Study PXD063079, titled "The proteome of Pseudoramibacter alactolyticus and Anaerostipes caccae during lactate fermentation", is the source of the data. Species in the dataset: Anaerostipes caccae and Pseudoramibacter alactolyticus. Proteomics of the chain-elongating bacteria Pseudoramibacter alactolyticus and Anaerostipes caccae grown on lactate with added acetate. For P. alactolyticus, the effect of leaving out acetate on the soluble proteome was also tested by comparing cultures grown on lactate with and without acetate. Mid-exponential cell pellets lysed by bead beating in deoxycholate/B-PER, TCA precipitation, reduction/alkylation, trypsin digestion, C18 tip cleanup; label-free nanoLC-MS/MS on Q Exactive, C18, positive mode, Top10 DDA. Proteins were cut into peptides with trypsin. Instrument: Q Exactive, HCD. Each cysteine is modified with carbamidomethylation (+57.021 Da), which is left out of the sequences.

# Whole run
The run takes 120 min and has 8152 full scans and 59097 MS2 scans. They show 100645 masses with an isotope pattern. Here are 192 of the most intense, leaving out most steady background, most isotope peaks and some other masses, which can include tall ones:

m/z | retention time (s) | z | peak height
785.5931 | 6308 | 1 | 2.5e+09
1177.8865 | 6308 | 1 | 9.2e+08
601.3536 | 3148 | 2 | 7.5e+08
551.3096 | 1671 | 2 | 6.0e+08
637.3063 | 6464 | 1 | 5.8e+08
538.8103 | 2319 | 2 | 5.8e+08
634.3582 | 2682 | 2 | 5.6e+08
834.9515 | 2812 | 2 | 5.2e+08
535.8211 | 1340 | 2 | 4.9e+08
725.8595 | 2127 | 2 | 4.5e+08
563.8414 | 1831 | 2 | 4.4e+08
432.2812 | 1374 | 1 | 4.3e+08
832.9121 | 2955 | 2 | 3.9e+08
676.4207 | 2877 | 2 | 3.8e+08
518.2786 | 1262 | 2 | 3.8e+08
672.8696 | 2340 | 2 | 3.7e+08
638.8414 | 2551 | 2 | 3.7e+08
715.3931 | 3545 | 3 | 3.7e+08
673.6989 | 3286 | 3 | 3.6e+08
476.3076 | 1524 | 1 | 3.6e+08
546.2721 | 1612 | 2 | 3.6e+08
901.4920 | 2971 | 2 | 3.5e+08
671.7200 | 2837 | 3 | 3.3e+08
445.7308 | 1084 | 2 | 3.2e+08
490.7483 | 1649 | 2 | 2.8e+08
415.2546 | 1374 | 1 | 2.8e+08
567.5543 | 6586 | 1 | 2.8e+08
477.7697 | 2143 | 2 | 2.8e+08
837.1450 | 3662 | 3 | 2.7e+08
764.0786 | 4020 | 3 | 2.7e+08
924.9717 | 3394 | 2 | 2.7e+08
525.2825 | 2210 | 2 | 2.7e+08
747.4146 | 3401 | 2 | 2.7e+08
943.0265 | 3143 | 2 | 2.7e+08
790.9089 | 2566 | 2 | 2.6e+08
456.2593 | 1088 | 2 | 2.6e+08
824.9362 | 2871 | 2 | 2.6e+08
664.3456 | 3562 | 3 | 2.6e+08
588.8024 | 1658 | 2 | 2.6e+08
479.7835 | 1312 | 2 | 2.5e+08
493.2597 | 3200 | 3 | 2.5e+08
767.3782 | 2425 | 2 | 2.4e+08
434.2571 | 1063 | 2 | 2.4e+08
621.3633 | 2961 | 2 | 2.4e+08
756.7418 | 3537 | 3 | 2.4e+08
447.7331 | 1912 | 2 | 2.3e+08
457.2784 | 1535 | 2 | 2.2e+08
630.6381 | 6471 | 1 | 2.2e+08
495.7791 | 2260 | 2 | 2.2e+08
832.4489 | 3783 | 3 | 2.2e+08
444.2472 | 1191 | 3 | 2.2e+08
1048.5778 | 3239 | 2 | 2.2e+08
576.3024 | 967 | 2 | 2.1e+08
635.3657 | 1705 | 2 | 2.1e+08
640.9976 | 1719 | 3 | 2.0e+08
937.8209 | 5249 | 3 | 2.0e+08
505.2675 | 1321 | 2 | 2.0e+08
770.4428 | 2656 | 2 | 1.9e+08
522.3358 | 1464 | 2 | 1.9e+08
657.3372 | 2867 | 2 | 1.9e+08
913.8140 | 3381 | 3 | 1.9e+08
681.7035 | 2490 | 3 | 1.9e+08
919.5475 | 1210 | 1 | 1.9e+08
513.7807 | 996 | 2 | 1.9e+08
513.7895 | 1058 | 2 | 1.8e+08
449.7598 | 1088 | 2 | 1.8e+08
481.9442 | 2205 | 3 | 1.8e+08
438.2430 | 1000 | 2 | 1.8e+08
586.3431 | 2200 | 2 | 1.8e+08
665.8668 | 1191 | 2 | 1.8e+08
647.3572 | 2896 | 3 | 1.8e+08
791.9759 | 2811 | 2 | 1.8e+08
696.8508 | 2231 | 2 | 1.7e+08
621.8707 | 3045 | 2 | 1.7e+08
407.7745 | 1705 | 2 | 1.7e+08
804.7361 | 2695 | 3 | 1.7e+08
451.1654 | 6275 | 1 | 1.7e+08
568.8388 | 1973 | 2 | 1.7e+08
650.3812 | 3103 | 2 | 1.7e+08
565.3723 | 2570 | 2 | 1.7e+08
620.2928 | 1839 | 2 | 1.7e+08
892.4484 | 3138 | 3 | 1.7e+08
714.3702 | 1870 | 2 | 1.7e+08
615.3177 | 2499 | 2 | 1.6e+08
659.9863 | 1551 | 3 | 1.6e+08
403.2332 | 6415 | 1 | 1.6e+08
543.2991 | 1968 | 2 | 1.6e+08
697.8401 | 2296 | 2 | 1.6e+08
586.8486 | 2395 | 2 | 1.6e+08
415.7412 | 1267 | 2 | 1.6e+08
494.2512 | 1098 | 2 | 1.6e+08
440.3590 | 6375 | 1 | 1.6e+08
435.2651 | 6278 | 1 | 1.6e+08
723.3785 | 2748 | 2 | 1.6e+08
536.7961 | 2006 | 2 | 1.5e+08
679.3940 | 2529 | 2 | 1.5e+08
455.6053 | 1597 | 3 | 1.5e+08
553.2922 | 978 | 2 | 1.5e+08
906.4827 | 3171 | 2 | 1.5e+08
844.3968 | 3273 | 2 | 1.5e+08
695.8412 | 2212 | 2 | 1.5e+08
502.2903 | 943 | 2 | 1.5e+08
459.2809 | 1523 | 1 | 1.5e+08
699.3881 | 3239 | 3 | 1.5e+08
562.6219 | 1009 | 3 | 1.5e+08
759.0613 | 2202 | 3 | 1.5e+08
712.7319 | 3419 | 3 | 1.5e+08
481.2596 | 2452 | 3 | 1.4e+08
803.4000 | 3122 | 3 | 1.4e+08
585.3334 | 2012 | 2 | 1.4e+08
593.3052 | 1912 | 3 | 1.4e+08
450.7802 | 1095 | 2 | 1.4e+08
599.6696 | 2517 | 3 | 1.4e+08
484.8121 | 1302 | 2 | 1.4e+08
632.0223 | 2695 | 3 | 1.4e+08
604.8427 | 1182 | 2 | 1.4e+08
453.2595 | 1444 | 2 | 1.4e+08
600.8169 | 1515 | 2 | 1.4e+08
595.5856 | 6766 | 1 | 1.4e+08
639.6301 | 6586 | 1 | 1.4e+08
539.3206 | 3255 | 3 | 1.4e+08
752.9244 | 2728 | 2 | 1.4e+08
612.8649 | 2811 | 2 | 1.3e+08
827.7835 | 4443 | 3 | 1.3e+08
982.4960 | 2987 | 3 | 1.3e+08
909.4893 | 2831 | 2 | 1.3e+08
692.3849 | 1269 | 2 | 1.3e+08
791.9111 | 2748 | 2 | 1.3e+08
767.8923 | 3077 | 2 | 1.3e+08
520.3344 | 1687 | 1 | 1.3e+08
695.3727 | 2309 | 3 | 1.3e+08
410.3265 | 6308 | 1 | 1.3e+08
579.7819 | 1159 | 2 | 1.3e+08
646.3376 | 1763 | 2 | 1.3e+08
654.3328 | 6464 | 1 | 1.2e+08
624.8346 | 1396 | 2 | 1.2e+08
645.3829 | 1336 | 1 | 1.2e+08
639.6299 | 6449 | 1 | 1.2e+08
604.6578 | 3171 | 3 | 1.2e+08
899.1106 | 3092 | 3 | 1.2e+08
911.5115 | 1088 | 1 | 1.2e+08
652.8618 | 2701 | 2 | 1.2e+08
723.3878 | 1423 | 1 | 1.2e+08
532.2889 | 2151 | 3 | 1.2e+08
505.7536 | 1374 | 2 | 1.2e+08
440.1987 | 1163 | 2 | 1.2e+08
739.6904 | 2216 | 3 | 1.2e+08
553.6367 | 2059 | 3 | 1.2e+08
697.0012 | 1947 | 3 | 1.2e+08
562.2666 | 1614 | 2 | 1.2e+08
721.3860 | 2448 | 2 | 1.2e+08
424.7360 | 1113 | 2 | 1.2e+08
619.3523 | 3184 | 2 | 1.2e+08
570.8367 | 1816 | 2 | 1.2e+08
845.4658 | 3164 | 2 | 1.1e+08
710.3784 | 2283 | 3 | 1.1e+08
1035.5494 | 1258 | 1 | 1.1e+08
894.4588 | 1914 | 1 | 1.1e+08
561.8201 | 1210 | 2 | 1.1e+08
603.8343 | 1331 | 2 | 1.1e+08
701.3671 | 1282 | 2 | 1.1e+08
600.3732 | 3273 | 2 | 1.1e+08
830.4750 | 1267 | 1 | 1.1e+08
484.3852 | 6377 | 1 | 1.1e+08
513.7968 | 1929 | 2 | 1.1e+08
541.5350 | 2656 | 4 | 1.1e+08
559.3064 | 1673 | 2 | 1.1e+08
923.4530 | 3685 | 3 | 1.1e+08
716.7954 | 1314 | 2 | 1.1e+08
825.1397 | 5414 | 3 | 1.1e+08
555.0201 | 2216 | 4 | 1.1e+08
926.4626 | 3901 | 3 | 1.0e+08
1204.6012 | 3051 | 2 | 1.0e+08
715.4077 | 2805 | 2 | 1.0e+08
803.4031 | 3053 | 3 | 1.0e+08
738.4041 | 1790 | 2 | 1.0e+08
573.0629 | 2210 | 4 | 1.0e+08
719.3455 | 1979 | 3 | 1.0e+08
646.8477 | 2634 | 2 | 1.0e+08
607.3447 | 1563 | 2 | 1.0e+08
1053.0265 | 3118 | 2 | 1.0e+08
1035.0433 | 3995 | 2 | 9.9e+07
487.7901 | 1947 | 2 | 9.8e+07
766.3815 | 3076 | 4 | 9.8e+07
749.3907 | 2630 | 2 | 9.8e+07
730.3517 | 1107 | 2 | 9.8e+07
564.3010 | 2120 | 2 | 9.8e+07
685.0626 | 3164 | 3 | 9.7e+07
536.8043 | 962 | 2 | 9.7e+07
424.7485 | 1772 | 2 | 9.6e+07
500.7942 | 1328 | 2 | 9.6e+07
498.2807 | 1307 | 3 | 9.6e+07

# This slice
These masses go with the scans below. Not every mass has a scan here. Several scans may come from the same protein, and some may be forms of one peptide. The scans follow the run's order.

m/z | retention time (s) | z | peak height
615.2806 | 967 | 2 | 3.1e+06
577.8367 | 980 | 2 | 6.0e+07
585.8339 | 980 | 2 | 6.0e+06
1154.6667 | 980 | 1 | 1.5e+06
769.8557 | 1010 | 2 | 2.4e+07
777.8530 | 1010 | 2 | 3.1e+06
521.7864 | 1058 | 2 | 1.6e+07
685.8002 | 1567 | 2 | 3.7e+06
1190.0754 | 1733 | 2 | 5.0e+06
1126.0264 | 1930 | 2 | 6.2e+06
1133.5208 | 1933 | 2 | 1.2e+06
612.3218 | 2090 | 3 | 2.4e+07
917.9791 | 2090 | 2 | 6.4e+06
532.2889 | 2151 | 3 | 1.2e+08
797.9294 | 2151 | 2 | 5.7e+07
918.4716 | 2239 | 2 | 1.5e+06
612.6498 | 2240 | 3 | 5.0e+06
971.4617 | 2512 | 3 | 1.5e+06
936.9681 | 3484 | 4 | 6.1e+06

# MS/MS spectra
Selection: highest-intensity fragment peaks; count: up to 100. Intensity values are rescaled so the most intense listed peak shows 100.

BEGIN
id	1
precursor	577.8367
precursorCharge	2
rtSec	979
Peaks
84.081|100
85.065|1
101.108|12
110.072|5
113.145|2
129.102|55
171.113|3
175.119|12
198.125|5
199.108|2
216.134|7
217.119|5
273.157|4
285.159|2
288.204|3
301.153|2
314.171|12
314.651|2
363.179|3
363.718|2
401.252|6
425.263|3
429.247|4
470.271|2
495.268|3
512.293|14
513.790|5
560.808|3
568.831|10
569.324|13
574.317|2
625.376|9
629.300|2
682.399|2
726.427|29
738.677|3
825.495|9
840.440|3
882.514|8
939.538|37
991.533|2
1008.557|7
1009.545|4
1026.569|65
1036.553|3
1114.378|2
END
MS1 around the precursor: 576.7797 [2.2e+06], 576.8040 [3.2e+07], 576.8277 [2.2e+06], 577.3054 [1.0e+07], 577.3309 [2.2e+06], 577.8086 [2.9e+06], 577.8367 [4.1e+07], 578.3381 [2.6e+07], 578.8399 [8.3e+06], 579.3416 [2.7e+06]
Peak identities:
ion	m/z
K-NH3 immonium	84.081
a1	101.108
H immonium	110.072
y1	175.119
b2-H2O	198.125
b2-NH3	199.108
b2	216.134
b3	273.157
y2	288.204
internal SGGV	301.153
y6++	363.718
a5	401.252
y3	425.263
b5	429.247
y9++	470.271
y4-NH3	495.268
y4	512.293
y10++	513.790
precursor-H2O++	568.831
precursor-NH3++	569.324
y5	625.376
y6	726.427
y7	825.495
y8	882.514
y9	939.538
y10-H2O	1008.557
y10-NH3	1009.545
y10	1026.569
Possible sequences:
1. KSGGVTISHLR | confident
Protein: Pyruvate:ferredoxin oxidoreductase (nifJ, B0MBA7, Anaerostipes caccae)

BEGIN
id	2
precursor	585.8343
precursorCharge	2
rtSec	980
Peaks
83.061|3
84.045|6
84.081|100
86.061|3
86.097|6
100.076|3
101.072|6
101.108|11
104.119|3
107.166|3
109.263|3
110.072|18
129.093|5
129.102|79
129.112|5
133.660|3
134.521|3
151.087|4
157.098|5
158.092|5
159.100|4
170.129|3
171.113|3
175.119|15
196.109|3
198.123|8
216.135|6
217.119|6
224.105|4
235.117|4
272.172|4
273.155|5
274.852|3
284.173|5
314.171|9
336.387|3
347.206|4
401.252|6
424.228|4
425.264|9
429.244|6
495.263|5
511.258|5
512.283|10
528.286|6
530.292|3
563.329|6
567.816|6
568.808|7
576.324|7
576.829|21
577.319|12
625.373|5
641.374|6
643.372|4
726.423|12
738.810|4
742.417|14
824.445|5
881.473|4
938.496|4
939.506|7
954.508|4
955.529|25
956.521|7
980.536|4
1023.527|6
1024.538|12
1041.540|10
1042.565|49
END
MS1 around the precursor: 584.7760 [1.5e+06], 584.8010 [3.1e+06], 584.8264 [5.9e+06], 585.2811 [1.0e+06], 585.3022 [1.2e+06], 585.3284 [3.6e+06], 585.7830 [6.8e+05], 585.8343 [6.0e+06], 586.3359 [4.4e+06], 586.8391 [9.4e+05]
Against scan 1, this peptide measures about 16.00 Da heavier. The peaks in common include scan 1's b2, b3, b5 and y1. Moved by the same mass: scan 1's y4 to 528.286, y5 to 641.374, y6 to 742.417, y9 to 955.529, y10 to 1042.565.
Peak identities:
ion	m/z
K-NH3 immonium	84.081
L/I immonium	86.097
a1	101.108
H immonium	110.072
internal GV-CO	129.102
R immonium	129.112
internal GV	157.098
y1-NH3	158.092
y1	175.119
b2-H2O	198.123
b2	216.135
b3	273.155
a5	401.252
y3-NH3	424.228
b5	429.244
y4-NH3	511.258
b6-H2O	512.283
y4	528.286
b6	530.292
precursor-H2O++	576.829
precursor-NH3++	577.319
y5	641.374
b7	643.372
y6	742.417
y8-NH3	881.473
y9-NH3	938.496
y9	955.529
y10	1042.565
Possible sequences:
1. KSGGVTISH[Oxidation]LR | likely
Protein: Pyruvate:ferredoxin oxidoreductase (nifJ, B0MBA7, Anaerostipes caccae), if the peptide is right

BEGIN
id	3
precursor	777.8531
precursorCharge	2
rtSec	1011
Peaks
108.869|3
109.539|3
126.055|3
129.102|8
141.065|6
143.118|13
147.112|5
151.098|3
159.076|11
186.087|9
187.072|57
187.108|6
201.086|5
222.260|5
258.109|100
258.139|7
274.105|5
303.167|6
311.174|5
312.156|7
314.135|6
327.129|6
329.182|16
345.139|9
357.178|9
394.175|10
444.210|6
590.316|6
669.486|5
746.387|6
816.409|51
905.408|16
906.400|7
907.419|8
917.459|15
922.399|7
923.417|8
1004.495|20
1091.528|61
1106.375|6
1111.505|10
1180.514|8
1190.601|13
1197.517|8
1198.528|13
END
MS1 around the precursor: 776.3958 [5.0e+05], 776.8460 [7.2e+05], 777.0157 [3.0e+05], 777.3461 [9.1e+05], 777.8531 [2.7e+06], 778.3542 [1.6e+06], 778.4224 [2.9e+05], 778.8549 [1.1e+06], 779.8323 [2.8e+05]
Peak identities:
ion	m/z
y1-H2O	129.102
y1	147.112
a2	159.076
b2	187.072
internal VS	187.108
internal EA	201.086
b3	258.109
a4	329.182
b4	357.178
y3	394.175
b5	444.210
y8-H2O	905.408
y8	923.417
y10	1111.505
y11-H2O	1180.514
y11	1198.528
Possible sequences:
1. GEAVSSTP[Oxidation]ESTVSCK | likely
Protein: Pyruvate:ferredoxin oxidoreductase (nifJ, B0MBA7, Anaerostipes caccae), if the peptide is right

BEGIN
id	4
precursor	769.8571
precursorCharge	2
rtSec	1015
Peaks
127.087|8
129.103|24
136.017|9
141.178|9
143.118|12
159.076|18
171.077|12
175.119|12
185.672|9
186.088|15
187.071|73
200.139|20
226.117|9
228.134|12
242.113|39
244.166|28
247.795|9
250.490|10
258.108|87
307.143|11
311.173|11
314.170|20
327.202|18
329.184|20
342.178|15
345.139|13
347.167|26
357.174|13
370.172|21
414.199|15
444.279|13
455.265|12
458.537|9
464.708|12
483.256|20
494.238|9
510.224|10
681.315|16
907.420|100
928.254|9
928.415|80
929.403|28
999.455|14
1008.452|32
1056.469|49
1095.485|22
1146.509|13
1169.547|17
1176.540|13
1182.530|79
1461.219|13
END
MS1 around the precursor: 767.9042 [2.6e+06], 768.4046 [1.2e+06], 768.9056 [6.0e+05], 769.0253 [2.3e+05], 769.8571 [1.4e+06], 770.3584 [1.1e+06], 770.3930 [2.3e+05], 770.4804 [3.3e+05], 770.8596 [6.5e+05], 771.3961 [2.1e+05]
Peak identities:
ion	m/z
y1-H2O	129.103
a2	159.076
b2	187.071
b3	258.108
y2	307.143
a4	329.184
b4	357.174
y6	681.315
y8	907.420
y9	1008.452
y10	1095.485
y11	1182.530
Possible sequences:
1. GEAVSSTPESTVSCK | confident
Protein: Pyruvate:ferredoxin oxidoreductase (nifJ, B0MBA7, Anaerostipes caccae)

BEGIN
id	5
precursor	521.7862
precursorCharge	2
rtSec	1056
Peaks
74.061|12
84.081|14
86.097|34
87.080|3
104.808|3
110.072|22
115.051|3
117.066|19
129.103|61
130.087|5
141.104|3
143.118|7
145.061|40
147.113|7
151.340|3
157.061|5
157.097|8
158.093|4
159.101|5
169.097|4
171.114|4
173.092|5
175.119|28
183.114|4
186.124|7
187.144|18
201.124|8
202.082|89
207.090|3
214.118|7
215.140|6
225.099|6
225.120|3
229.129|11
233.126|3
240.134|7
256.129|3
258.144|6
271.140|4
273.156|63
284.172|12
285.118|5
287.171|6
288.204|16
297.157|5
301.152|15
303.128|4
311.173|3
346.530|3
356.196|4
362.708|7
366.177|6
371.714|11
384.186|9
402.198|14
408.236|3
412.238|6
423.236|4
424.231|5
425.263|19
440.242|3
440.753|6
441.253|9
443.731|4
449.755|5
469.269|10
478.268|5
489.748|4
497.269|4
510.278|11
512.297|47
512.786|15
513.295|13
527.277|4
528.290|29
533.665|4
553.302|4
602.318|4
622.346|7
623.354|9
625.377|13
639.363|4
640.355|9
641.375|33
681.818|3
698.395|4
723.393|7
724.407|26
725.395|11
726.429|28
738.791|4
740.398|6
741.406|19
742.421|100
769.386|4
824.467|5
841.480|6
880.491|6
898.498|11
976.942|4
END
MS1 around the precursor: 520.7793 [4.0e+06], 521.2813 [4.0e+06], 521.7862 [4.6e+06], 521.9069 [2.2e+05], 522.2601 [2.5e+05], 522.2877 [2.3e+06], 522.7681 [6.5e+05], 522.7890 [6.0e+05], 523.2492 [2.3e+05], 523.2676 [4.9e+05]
Peak identities:
ion	m/z
T immonium	74.061
L/I immonium	86.097
H immonium	110.072
internal GG	115.051
a2	117.066
internal GV-CO	129.103
b2	145.061
internal GV	157.097
y1-NH3	158.093
y1	175.119
internal VT-H2O	183.114
internal TI-CO	187.144
internal VT	201.124
b3	202.082
internal GGV	214.118
internal TI	215.140
internal GVT-H2O	240.134
internal GVT	258.144
a4	273.156
y2	288.204
b4	301.152
y6-H2O++	362.708
y6++	371.714
b5-H2O	384.186
b5	402.198
y7-H2O++	412.238
y3-NH3	424.231
y8-H2O++	440.753
y3	441.253
y8++	449.755
y9-H2O++	469.269
y9++	478.268
b6-H2O	497.269
y4-H2O	510.278
precursor-H2O++	512.786
y4	528.290
b7	602.318
y5-H2O	623.354
y5	641.375
y6-H2O	724.407
y6-NH3	725.395
y6	742.421
y7-NH3	824.467
y7	841.480
y8-H2O	880.491
y8	898.498
Possible sequences:
1. SGGVTISH[Oxidation]LR | likely
Protein: Pyruvate:ferredoxin oxidoreductase (nifJ, B0MBA7, Anaerostipes caccae), if the peptide is right

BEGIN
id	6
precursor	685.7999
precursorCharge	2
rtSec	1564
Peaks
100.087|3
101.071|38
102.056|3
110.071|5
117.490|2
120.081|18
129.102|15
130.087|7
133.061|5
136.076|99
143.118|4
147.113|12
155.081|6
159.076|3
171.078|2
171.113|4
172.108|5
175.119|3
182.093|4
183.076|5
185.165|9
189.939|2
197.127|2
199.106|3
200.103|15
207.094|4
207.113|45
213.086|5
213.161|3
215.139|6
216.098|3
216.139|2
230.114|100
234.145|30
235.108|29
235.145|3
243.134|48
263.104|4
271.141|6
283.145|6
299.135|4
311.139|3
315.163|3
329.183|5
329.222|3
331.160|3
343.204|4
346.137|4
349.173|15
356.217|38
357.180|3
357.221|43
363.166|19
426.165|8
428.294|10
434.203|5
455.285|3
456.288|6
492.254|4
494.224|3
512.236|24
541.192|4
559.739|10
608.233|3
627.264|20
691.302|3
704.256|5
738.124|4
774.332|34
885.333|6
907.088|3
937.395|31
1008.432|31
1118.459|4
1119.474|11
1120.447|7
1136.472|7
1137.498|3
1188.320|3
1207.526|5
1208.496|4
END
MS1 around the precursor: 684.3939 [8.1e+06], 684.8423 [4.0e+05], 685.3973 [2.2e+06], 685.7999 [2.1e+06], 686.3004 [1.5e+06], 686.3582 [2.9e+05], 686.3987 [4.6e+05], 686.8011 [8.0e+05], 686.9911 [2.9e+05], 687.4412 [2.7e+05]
Peak identities:
ion	m/z
Q immonium	101.071
F immonium	120.081
y1-H2O	129.102
y1-NH3	130.087
Y immonium	136.076
y1	147.113
internal AQ-CO	172.108
internal AQ	200.103
a2	207.113
y2	234.145
b2	235.108
internal FD	263.104
internal AQA	271.141
internal YF-CO	283.145
internal YF	311.139
y3-H2O	331.160
b3-NH3	346.137
y3	349.173
b3	363.166
internal YFD	426.165
b4	434.203
y4-H2O	494.224
y4	512.236
internal FDYD	541.192
y9-H2O++	559.739
y5	627.264
y6	774.332
y7	937.395
y8	1008.432
y10	1207.526
Possible sequences:
1. YAQAYFDYDSK | confident
Protein: Pyruvate:ferredoxin oxidoreductase (nifJ, B0MBA7, Anaerostipes caccae)

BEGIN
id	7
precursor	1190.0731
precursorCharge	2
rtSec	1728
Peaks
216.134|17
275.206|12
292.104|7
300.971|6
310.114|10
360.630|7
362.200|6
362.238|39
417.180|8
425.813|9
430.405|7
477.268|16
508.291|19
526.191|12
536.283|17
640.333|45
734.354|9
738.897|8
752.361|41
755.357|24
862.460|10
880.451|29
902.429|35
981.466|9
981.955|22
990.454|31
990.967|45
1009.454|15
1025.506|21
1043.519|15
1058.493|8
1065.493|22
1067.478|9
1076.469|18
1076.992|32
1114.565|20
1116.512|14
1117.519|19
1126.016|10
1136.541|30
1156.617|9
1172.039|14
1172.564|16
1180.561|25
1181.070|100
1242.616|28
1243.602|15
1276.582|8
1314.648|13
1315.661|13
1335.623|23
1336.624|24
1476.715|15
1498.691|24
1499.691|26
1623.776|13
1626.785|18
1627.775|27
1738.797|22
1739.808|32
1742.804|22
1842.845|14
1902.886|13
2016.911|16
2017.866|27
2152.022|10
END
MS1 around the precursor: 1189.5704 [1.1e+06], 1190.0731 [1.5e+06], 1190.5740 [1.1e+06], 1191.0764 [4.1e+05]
Peak identities:
ion	m/z
internal SK	216.134
y2	275.206
internal GDH	310.114
y3	362.238
y4	477.268
a5	508.291
b5	536.283
y5	640.333
b7-H2O	734.354
b7	752.361
y6	755.357
b8	880.451
y7	902.429
y16-H2O++	981.466
y16-NH3++	981.955
y16++	990.454
b9-H2O	1025.506
b9	1043.519
y8	1065.493
y18-H2O++	1067.478
b10	1114.565
b19++	1116.512
y9	1136.541
precursor-H2O++	1180.561
precursor-NH3++	1181.070
b11	1242.616
y11	1335.623
y11 iso1	1336.624
b13	1476.715
y12	1498.691
y12 iso1	1499.691
b14	1623.776
y13	1626.785
y13 iso1	1627.775
b15	1738.797
b15 iso1	1739.808
y15	1842.845
b17	2016.911
Possible sequences:
1. IIGDHTDKYAQAYFDYDSKK isolated at M+1 | confident
Protein: Pyruvate:ferredoxin oxidoreductase (nifJ, B0MBA7, Anaerostipes caccae)

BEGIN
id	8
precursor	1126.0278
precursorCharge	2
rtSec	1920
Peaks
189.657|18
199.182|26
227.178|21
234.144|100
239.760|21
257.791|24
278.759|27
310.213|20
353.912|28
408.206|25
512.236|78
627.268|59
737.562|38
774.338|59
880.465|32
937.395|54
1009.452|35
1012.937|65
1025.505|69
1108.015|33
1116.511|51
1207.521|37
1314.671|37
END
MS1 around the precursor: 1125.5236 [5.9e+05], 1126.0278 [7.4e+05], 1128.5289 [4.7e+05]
Peak identities:
ion	m/z
a2	199.182
b2	227.178
y2	234.144
y4	512.236
y5	627.268
y6	774.338
b8	880.465
y7	937.395
b9-H2O	1025.505
precursor-H2O++	1116.511
y10	1207.521
Possible sequences:
1. IIGDHTDKYAQAYFDYDSK isolated at M+1 | probable
Protein: Pyruvate:ferredoxin oxidoreductase (nifJ, B0MBA7, Anaerostipes caccae)

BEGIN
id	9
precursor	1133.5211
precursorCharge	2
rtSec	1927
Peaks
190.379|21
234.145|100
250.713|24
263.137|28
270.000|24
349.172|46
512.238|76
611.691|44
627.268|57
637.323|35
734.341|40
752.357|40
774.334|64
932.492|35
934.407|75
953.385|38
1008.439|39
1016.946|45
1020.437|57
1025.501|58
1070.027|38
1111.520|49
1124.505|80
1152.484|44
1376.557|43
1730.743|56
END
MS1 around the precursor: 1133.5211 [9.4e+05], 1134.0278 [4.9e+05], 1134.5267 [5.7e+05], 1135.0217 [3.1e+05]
Peak identities: no assignments
Possible sequences: no peptide assigned

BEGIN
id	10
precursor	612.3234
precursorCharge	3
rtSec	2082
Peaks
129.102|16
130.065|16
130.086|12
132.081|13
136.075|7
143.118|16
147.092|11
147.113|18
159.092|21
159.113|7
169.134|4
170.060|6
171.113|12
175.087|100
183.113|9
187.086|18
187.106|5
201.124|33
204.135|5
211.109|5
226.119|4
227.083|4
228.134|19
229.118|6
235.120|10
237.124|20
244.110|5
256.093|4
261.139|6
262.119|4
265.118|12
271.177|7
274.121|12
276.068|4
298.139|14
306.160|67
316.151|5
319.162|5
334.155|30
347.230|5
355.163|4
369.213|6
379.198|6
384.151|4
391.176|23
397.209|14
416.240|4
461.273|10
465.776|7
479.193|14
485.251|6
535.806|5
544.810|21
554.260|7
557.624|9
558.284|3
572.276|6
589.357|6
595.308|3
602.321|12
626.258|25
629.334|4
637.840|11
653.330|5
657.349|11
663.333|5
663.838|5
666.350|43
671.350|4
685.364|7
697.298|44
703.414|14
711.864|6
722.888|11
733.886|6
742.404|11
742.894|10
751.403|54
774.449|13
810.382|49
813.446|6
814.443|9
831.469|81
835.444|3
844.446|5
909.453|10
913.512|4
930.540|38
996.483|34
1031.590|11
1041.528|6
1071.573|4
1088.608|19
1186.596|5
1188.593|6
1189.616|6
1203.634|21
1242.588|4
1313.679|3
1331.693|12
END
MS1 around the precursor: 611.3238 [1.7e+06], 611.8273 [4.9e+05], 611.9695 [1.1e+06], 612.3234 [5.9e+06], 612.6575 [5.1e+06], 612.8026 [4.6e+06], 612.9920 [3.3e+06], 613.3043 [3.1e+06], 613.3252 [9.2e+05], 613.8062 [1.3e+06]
Peak identities:
ion	m/z
y1-H2O	129.102
y1-NH3	130.086
internal GL-CO	143.118
y1	147.113
W immonium	159.092
internal GL	171.113
internal TV-H2O	183.113
internal TV	201.124
internal GLG	228.134
internal WG	244.110
a2	306.160
b2	334.155
y3	347.230
b3	391.176
y8++	416.240
y4	461.273
y9++	465.776
y11-H2O++	535.806
y11++	544.810
y12++	602.321
y13++	637.840
y14-H2O++	657.349
y14++	666.350
y6	703.414
y15++	722.888
y16-H2O++	742.404
y16-NH3++	742.894
y16++	751.403
y7	774.449
y8-NH3	814.443
y8	831.469
y17-H2O++	835.444
y17++	844.446
y9-NH3	913.512
y9	930.540
y10	1031.590
y11-NH3	1071.573
y11	1088.608
y12	1203.634
y14-H2O	1313.679
y14	1331.693
Possible sequences:
1. FWGLGADGTVGANKNSIK | confident
Protein: Pyruvate:ferredoxin oxidoreductase (nifJ, B0MBA7, Anaerostipes caccae)
Another precursor seems to contribute: EVSVLAFCDGK [z=2] - y2 204.135, b2 229.118, b3 316.151, y3 319.162, y4 479.193, y5 626.258, y6 697.298, y7 810.382, y8 909.453, y9 996.483

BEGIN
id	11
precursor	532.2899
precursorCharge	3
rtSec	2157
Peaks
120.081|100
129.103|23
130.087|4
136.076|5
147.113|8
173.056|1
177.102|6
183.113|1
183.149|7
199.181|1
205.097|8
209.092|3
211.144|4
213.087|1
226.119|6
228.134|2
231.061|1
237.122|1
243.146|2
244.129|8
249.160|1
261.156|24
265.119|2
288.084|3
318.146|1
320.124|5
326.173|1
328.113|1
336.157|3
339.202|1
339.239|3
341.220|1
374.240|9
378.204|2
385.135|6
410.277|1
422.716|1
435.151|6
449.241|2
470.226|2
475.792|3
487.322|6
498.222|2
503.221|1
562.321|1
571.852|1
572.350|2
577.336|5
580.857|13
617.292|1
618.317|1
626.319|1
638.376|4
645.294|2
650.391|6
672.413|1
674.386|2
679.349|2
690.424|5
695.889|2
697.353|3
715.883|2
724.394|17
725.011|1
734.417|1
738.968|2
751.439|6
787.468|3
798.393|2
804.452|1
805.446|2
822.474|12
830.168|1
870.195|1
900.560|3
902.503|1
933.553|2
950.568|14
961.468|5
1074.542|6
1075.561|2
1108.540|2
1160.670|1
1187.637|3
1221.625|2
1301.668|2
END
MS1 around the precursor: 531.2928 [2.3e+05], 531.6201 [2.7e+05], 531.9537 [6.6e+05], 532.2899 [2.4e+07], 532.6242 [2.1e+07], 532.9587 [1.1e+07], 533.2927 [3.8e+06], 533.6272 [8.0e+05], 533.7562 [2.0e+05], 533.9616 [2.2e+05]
Peak identities:
ion	m/z
F immonium	120.081
y1-H2O	129.103
y1-NH3	130.087
Y immonium	136.076
y1	147.113
internal GD	173.056
a2	177.102
internal PI-CO	183.149
b2	205.097
internal PI	211.144
internal DP	213.087
internal IN	228.134
internal DD	231.061
internal TY-CO	237.122
y2-H2O	243.146
y2-NH3	244.129
y2	261.156
internal TY	265.119
internal GDD	288.084
internal ATY-H2O	318.146
b3	320.124
internal DPI	326.173
internal DDP	328.113
internal ATY	336.157
internal PIK	339.239
internal LIN	341.220
y3	374.240
internal TYL	378.204
internal GDDP	385.135
internal PIKA	410.277
b8++	422.716
b4	435.151
internal ATYL	449.241
y8++	475.792
y4	487.322
y10-H2O++	571.852
y10-NH3++	572.350
y10++	580.857
a6	617.292
y11++	638.376
b6	645.294
y5	650.391
internal PIKATY	674.386
y12++	695.889
y13++	724.394
y6-NH3	734.417
y6	751.439
y7-H2O	804.452
y7-NH3	805.446
y7	822.474
y8-NH3	933.553
y8	950.568
b10	1108.540
b11	1221.625
Possible sequences:
1. FGDDPIKATYLINK | confident
Protein: Pyruvate:ferredoxin oxidoreductase (nifJ, B0MBA7, Anaerostipes caccae)

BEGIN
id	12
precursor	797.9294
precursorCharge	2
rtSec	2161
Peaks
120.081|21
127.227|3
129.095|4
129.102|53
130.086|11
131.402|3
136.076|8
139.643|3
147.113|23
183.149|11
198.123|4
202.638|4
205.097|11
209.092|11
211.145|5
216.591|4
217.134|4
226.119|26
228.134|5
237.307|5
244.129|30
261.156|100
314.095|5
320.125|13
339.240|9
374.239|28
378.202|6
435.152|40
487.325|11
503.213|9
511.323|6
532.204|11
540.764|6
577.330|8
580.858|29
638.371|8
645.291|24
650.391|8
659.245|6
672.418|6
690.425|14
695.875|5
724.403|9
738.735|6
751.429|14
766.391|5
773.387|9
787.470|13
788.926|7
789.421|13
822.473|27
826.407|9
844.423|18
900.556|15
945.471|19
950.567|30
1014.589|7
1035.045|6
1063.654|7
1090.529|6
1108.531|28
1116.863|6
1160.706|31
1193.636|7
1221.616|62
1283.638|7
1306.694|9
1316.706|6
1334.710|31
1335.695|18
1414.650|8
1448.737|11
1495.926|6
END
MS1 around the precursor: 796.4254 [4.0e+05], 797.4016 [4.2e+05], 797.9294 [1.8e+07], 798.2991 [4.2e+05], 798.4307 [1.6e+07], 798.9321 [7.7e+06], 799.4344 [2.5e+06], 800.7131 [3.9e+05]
The same neutral mass as scan 11, in a different charge state and at about the same time. Recurring here: that scan's y5, y6, y7, y8, y10++, y11++, y12++ and y13++.
Peak identities:
ion	m/z
F immonium	120.081
y1-H2O	129.102
y1-NH3	130.086
Y immonium	136.076
y1	147.113
internal PI-CO	183.149
b2	205.097
internal PI	211.145
internal IN	228.134
y2-NH3	244.129
y2	261.156
b3	320.125
internal PIK	339.240
y3	374.239
internal TYL	378.202
b4	435.152
y4	487.325
internal PIKAT	511.323
b5	532.204
y10++	580.858
y11++	638.371
b6	645.291
y5	650.391
y12++	695.875
y13++	724.403
y6	751.429
b7	773.387
precursor-H2O++	788.926
precursor-NH3++	789.421
y7	822.473
b8-H2O	826.407
b8	844.423
b9	945.471
y8	950.567
y9	1063.654
b10-H2O	1090.529
b10	1108.531
y10	1160.706
b11	1221.616
b12-H2O	1316.706
b12	1334.710
b13	1448.737
Possible sequences:
1. FGDDPIKATYLINK | confident
Protein: Pyruvate:ferredoxin oxidoreductase (nifJ, B0MBA7, Anaerostipes caccae)

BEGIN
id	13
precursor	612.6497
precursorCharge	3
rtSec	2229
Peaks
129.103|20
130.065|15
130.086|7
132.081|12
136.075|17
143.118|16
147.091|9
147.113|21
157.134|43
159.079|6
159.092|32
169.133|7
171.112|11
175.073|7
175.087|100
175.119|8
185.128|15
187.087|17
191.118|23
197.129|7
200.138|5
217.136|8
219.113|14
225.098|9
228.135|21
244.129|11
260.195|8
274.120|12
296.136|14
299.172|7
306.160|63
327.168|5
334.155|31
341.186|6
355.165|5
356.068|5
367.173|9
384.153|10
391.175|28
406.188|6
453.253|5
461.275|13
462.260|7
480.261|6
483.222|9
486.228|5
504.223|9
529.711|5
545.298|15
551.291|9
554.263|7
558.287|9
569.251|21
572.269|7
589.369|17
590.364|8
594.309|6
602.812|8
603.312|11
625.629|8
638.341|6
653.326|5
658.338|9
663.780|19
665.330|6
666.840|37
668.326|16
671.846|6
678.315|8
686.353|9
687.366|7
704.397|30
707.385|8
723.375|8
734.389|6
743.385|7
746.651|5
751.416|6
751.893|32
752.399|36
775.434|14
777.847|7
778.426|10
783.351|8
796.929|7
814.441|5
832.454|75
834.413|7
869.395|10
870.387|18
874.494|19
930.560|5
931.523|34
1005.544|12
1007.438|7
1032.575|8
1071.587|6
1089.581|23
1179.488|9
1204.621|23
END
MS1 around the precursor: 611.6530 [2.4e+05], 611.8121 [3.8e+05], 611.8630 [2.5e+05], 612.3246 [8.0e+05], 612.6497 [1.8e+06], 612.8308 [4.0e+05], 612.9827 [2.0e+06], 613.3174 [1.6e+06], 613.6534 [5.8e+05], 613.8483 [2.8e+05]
Against scan 10, the neutral mass is about 0.98 Da heavier. Recurring here: scan 10's b2, b3, y1 and y4. Moved by the same mass: that scan's y6 to 704.397, y7 to 775.434, y8 to 832.454, y9 to 931.523, y10 to 1032.575.
Peak identities:
ion	m/z
y1-H2O	129.103
y1-NH3	130.086
internal GL-CO	143.118
y1	147.113
W immonium	159.092
internal GL	171.112
internal GLG	228.135
internal N[Deamidated]K	244.129
y2	260.195
internal GLGA	299.172
a2	306.160
b2	334.155
b3	391.175
y4	461.275
y11++	545.298
y5	589.369
y12-NH3++	594.309
y12++	602.812
y12++ iso1	603.312
y13++	638.341
y14-NH3++	658.338
y14++	666.840
y6-NH3	687.366
y6	704.397
y15++	723.375
y16-NH3++	743.385
y16++	751.893
y16++ iso1	752.399
y7	775.434
y8-H2O	814.441
y8	832.454
y9	931.523
y10	1032.575
y11-H2O	1071.587
y11	1089.581
y12	1204.621
Possible sequences:
1. FWGLGADGTVGAN[Deamidated]KNSIK | probable
Protein: Pyruvate:ferredoxin oxidoreductase (nifJ, B0MBA7, Anaerostipes caccae)

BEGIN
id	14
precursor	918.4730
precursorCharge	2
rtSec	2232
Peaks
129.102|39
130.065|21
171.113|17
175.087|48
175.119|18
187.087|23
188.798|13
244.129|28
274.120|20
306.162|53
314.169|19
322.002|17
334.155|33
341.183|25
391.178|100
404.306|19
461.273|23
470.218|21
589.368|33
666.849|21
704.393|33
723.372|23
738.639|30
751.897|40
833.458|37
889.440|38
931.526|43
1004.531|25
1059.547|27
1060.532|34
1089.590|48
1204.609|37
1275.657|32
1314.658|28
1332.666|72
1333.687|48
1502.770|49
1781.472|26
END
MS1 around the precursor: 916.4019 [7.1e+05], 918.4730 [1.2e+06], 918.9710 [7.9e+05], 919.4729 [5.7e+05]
Same neutral mass as scan 13, at another charge and at about the same time. The peaks in common include scan 13's y5, y6, y9, y11, y12, y14++, y15++ and y16++.
Peak identities:
ion	m/z
y1-H2O	129.102
internal GL	171.113
internal N[Deamidated]K	244.129
a2	306.162
b2	334.155
b3	391.178
y4	461.273
y5	589.368
y14++	666.849
y6	704.393
y15++	723.372
y16++	751.897
y9	931.526
y11	1089.590
y12	1204.609
y13	1275.657
y14-H2O	1314.658
y14	1332.666
y16	1502.770
Possible sequences:
1. FWGLGADGTVGAN[Deamidated]KNSIK | confident
Protein: Pyruvate:ferredoxin oxidoreductase (nifJ, B0MBA7, Anaerostipes caccae)

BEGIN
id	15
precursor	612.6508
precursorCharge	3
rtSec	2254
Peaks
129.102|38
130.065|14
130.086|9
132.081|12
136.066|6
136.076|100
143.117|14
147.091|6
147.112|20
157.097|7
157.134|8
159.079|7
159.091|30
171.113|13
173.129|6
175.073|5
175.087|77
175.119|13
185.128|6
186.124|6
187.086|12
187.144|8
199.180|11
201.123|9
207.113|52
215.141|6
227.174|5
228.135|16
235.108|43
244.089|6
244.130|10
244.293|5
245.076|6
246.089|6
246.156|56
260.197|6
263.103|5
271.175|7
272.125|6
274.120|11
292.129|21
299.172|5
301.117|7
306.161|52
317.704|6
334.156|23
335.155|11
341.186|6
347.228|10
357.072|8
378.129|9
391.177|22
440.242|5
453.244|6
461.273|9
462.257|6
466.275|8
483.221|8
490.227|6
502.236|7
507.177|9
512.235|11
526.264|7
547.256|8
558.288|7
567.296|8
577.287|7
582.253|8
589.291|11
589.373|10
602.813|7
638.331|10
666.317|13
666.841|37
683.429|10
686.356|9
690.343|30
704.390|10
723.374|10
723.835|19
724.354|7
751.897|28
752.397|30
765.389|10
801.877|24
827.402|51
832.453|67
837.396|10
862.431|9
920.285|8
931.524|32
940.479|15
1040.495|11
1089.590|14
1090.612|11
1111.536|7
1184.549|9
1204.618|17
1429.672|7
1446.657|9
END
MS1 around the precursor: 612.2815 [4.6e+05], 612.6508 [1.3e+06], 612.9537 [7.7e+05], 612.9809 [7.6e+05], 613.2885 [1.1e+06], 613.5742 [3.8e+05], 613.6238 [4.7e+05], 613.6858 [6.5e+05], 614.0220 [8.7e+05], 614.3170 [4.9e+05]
The same neutral mass as scan 14, in a different charge state and at about the same time. Shared peaks include that scan's y5, y6, y9, y11, y12, y14++, y15++ and y16++.
Peak identities:
ion	m/z
y1-H2O	129.102
y1-NH3	130.086
y1	147.112
W immonium	159.091
internal GLG	228.135
y2	260.197
internal GLGA	299.172
internal GADG	301.117
a2	306.161
b2	334.156
y3	347.228
b3	391.177
y4	461.273
y5	589.373
y12++	602.813
y13++	638.331
y14++	666.841
y6	704.390
y15++	723.374
y16++	751.897
y16++ iso1	752.397
y8	832.453
y9	931.524
y11	1089.590
y12	1204.618
Possible sequences:
1. FWGLGADGTVGAN[Deamidated]KNSIK | probable
2. FWGLGADGTVGANKN[Deamidated]SIK | unlikely
Same sequence; the site is what is uncertain.
Protein: Pyruvate:ferredoxin oxidoreductase (nifJ, B0MBA7, Anaerostipes caccae)

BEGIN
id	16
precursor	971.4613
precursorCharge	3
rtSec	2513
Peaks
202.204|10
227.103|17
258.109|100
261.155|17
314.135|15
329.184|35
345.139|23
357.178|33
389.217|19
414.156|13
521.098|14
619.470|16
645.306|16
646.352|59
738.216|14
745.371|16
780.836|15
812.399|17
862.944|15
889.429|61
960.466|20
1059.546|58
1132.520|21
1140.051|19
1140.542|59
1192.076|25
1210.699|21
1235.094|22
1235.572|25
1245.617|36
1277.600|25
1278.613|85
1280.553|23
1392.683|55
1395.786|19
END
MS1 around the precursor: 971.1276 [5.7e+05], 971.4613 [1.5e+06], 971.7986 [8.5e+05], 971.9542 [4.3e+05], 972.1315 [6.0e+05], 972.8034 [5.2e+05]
Peak identities:
ion	m/z
internal PE	227.103
b3	258.109
y2	261.155
internal PES	314.135
a4	329.184
internal ADGT	345.139
b4	357.178
y4	389.217
y7	646.352
y10	889.429
y12	1059.546
y22-NH3++	1132.520
y24++	1235.094
y13	1245.617
y25++	1278.613
y14	1392.683
Possible sequences:
1. GEAVSSTPESTVSCKFWGLGADGTVGANK | probable
Protein: Pyruvate:ferredoxin oxidoreductase (nifJ, B0MBA7, Anaerostipes caccae)

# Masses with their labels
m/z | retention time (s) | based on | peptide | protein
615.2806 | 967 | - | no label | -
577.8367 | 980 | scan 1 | KSGGVTISHLR | nifJ
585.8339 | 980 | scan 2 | KSGGVTISH[Oxidation]LR (uncertain) | nifJ, if the peptide is right
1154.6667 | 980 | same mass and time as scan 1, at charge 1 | KSGGVTISHLR | nifJ
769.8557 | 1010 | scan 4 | GEAVSSTPESTVSCK | nifJ
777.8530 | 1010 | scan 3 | GEAVSSTP[Oxidation]ESTVSCK (uncertain) | nifJ, if the peptide is right
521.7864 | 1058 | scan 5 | SGGVTISH[Oxidation]LR (uncertain) | nifJ, if the peptide is right
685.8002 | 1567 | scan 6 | YAQAYFDYDSK | nifJ
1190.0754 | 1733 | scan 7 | IIGDHTDKYAQAYFDYDSKK isolated at M+1 | nifJ
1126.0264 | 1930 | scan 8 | IIGDHTDKYAQAYFDYDSK isolated at M+1 | nifJ
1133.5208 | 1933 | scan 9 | no label | -
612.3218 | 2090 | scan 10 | FWGLGADGTVGANKNSIK | nifJ
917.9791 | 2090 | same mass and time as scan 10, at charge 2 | FWGLGADGTVGANKNSIK | nifJ
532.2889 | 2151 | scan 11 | FGDDPIKATYLINK | nifJ
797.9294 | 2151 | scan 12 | FGDDPIKATYLINK | nifJ
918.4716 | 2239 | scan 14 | FWGLGADGTVGAN[Deamidated]KNSIK | nifJ
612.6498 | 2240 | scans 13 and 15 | FWGLGADGTVGAN[Deamidated]KNSIK | nifJ
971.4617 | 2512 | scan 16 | GEAVSSTPESTVSCKFWGLGADGTVGANK | nifJ
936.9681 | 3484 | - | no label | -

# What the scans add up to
- Scans 1, 4, 6, 7, 8, 10, 11, 12, 13, 14, 15 and 16: 8 peptides of Pyruvate:ferredoxin oxidoreductase (nifJ, B0MBA7, Anaerostipes caccae). These scans cover residues 403-479 of its 1174 residues. Scans 2, 3 and 5 may belong here too.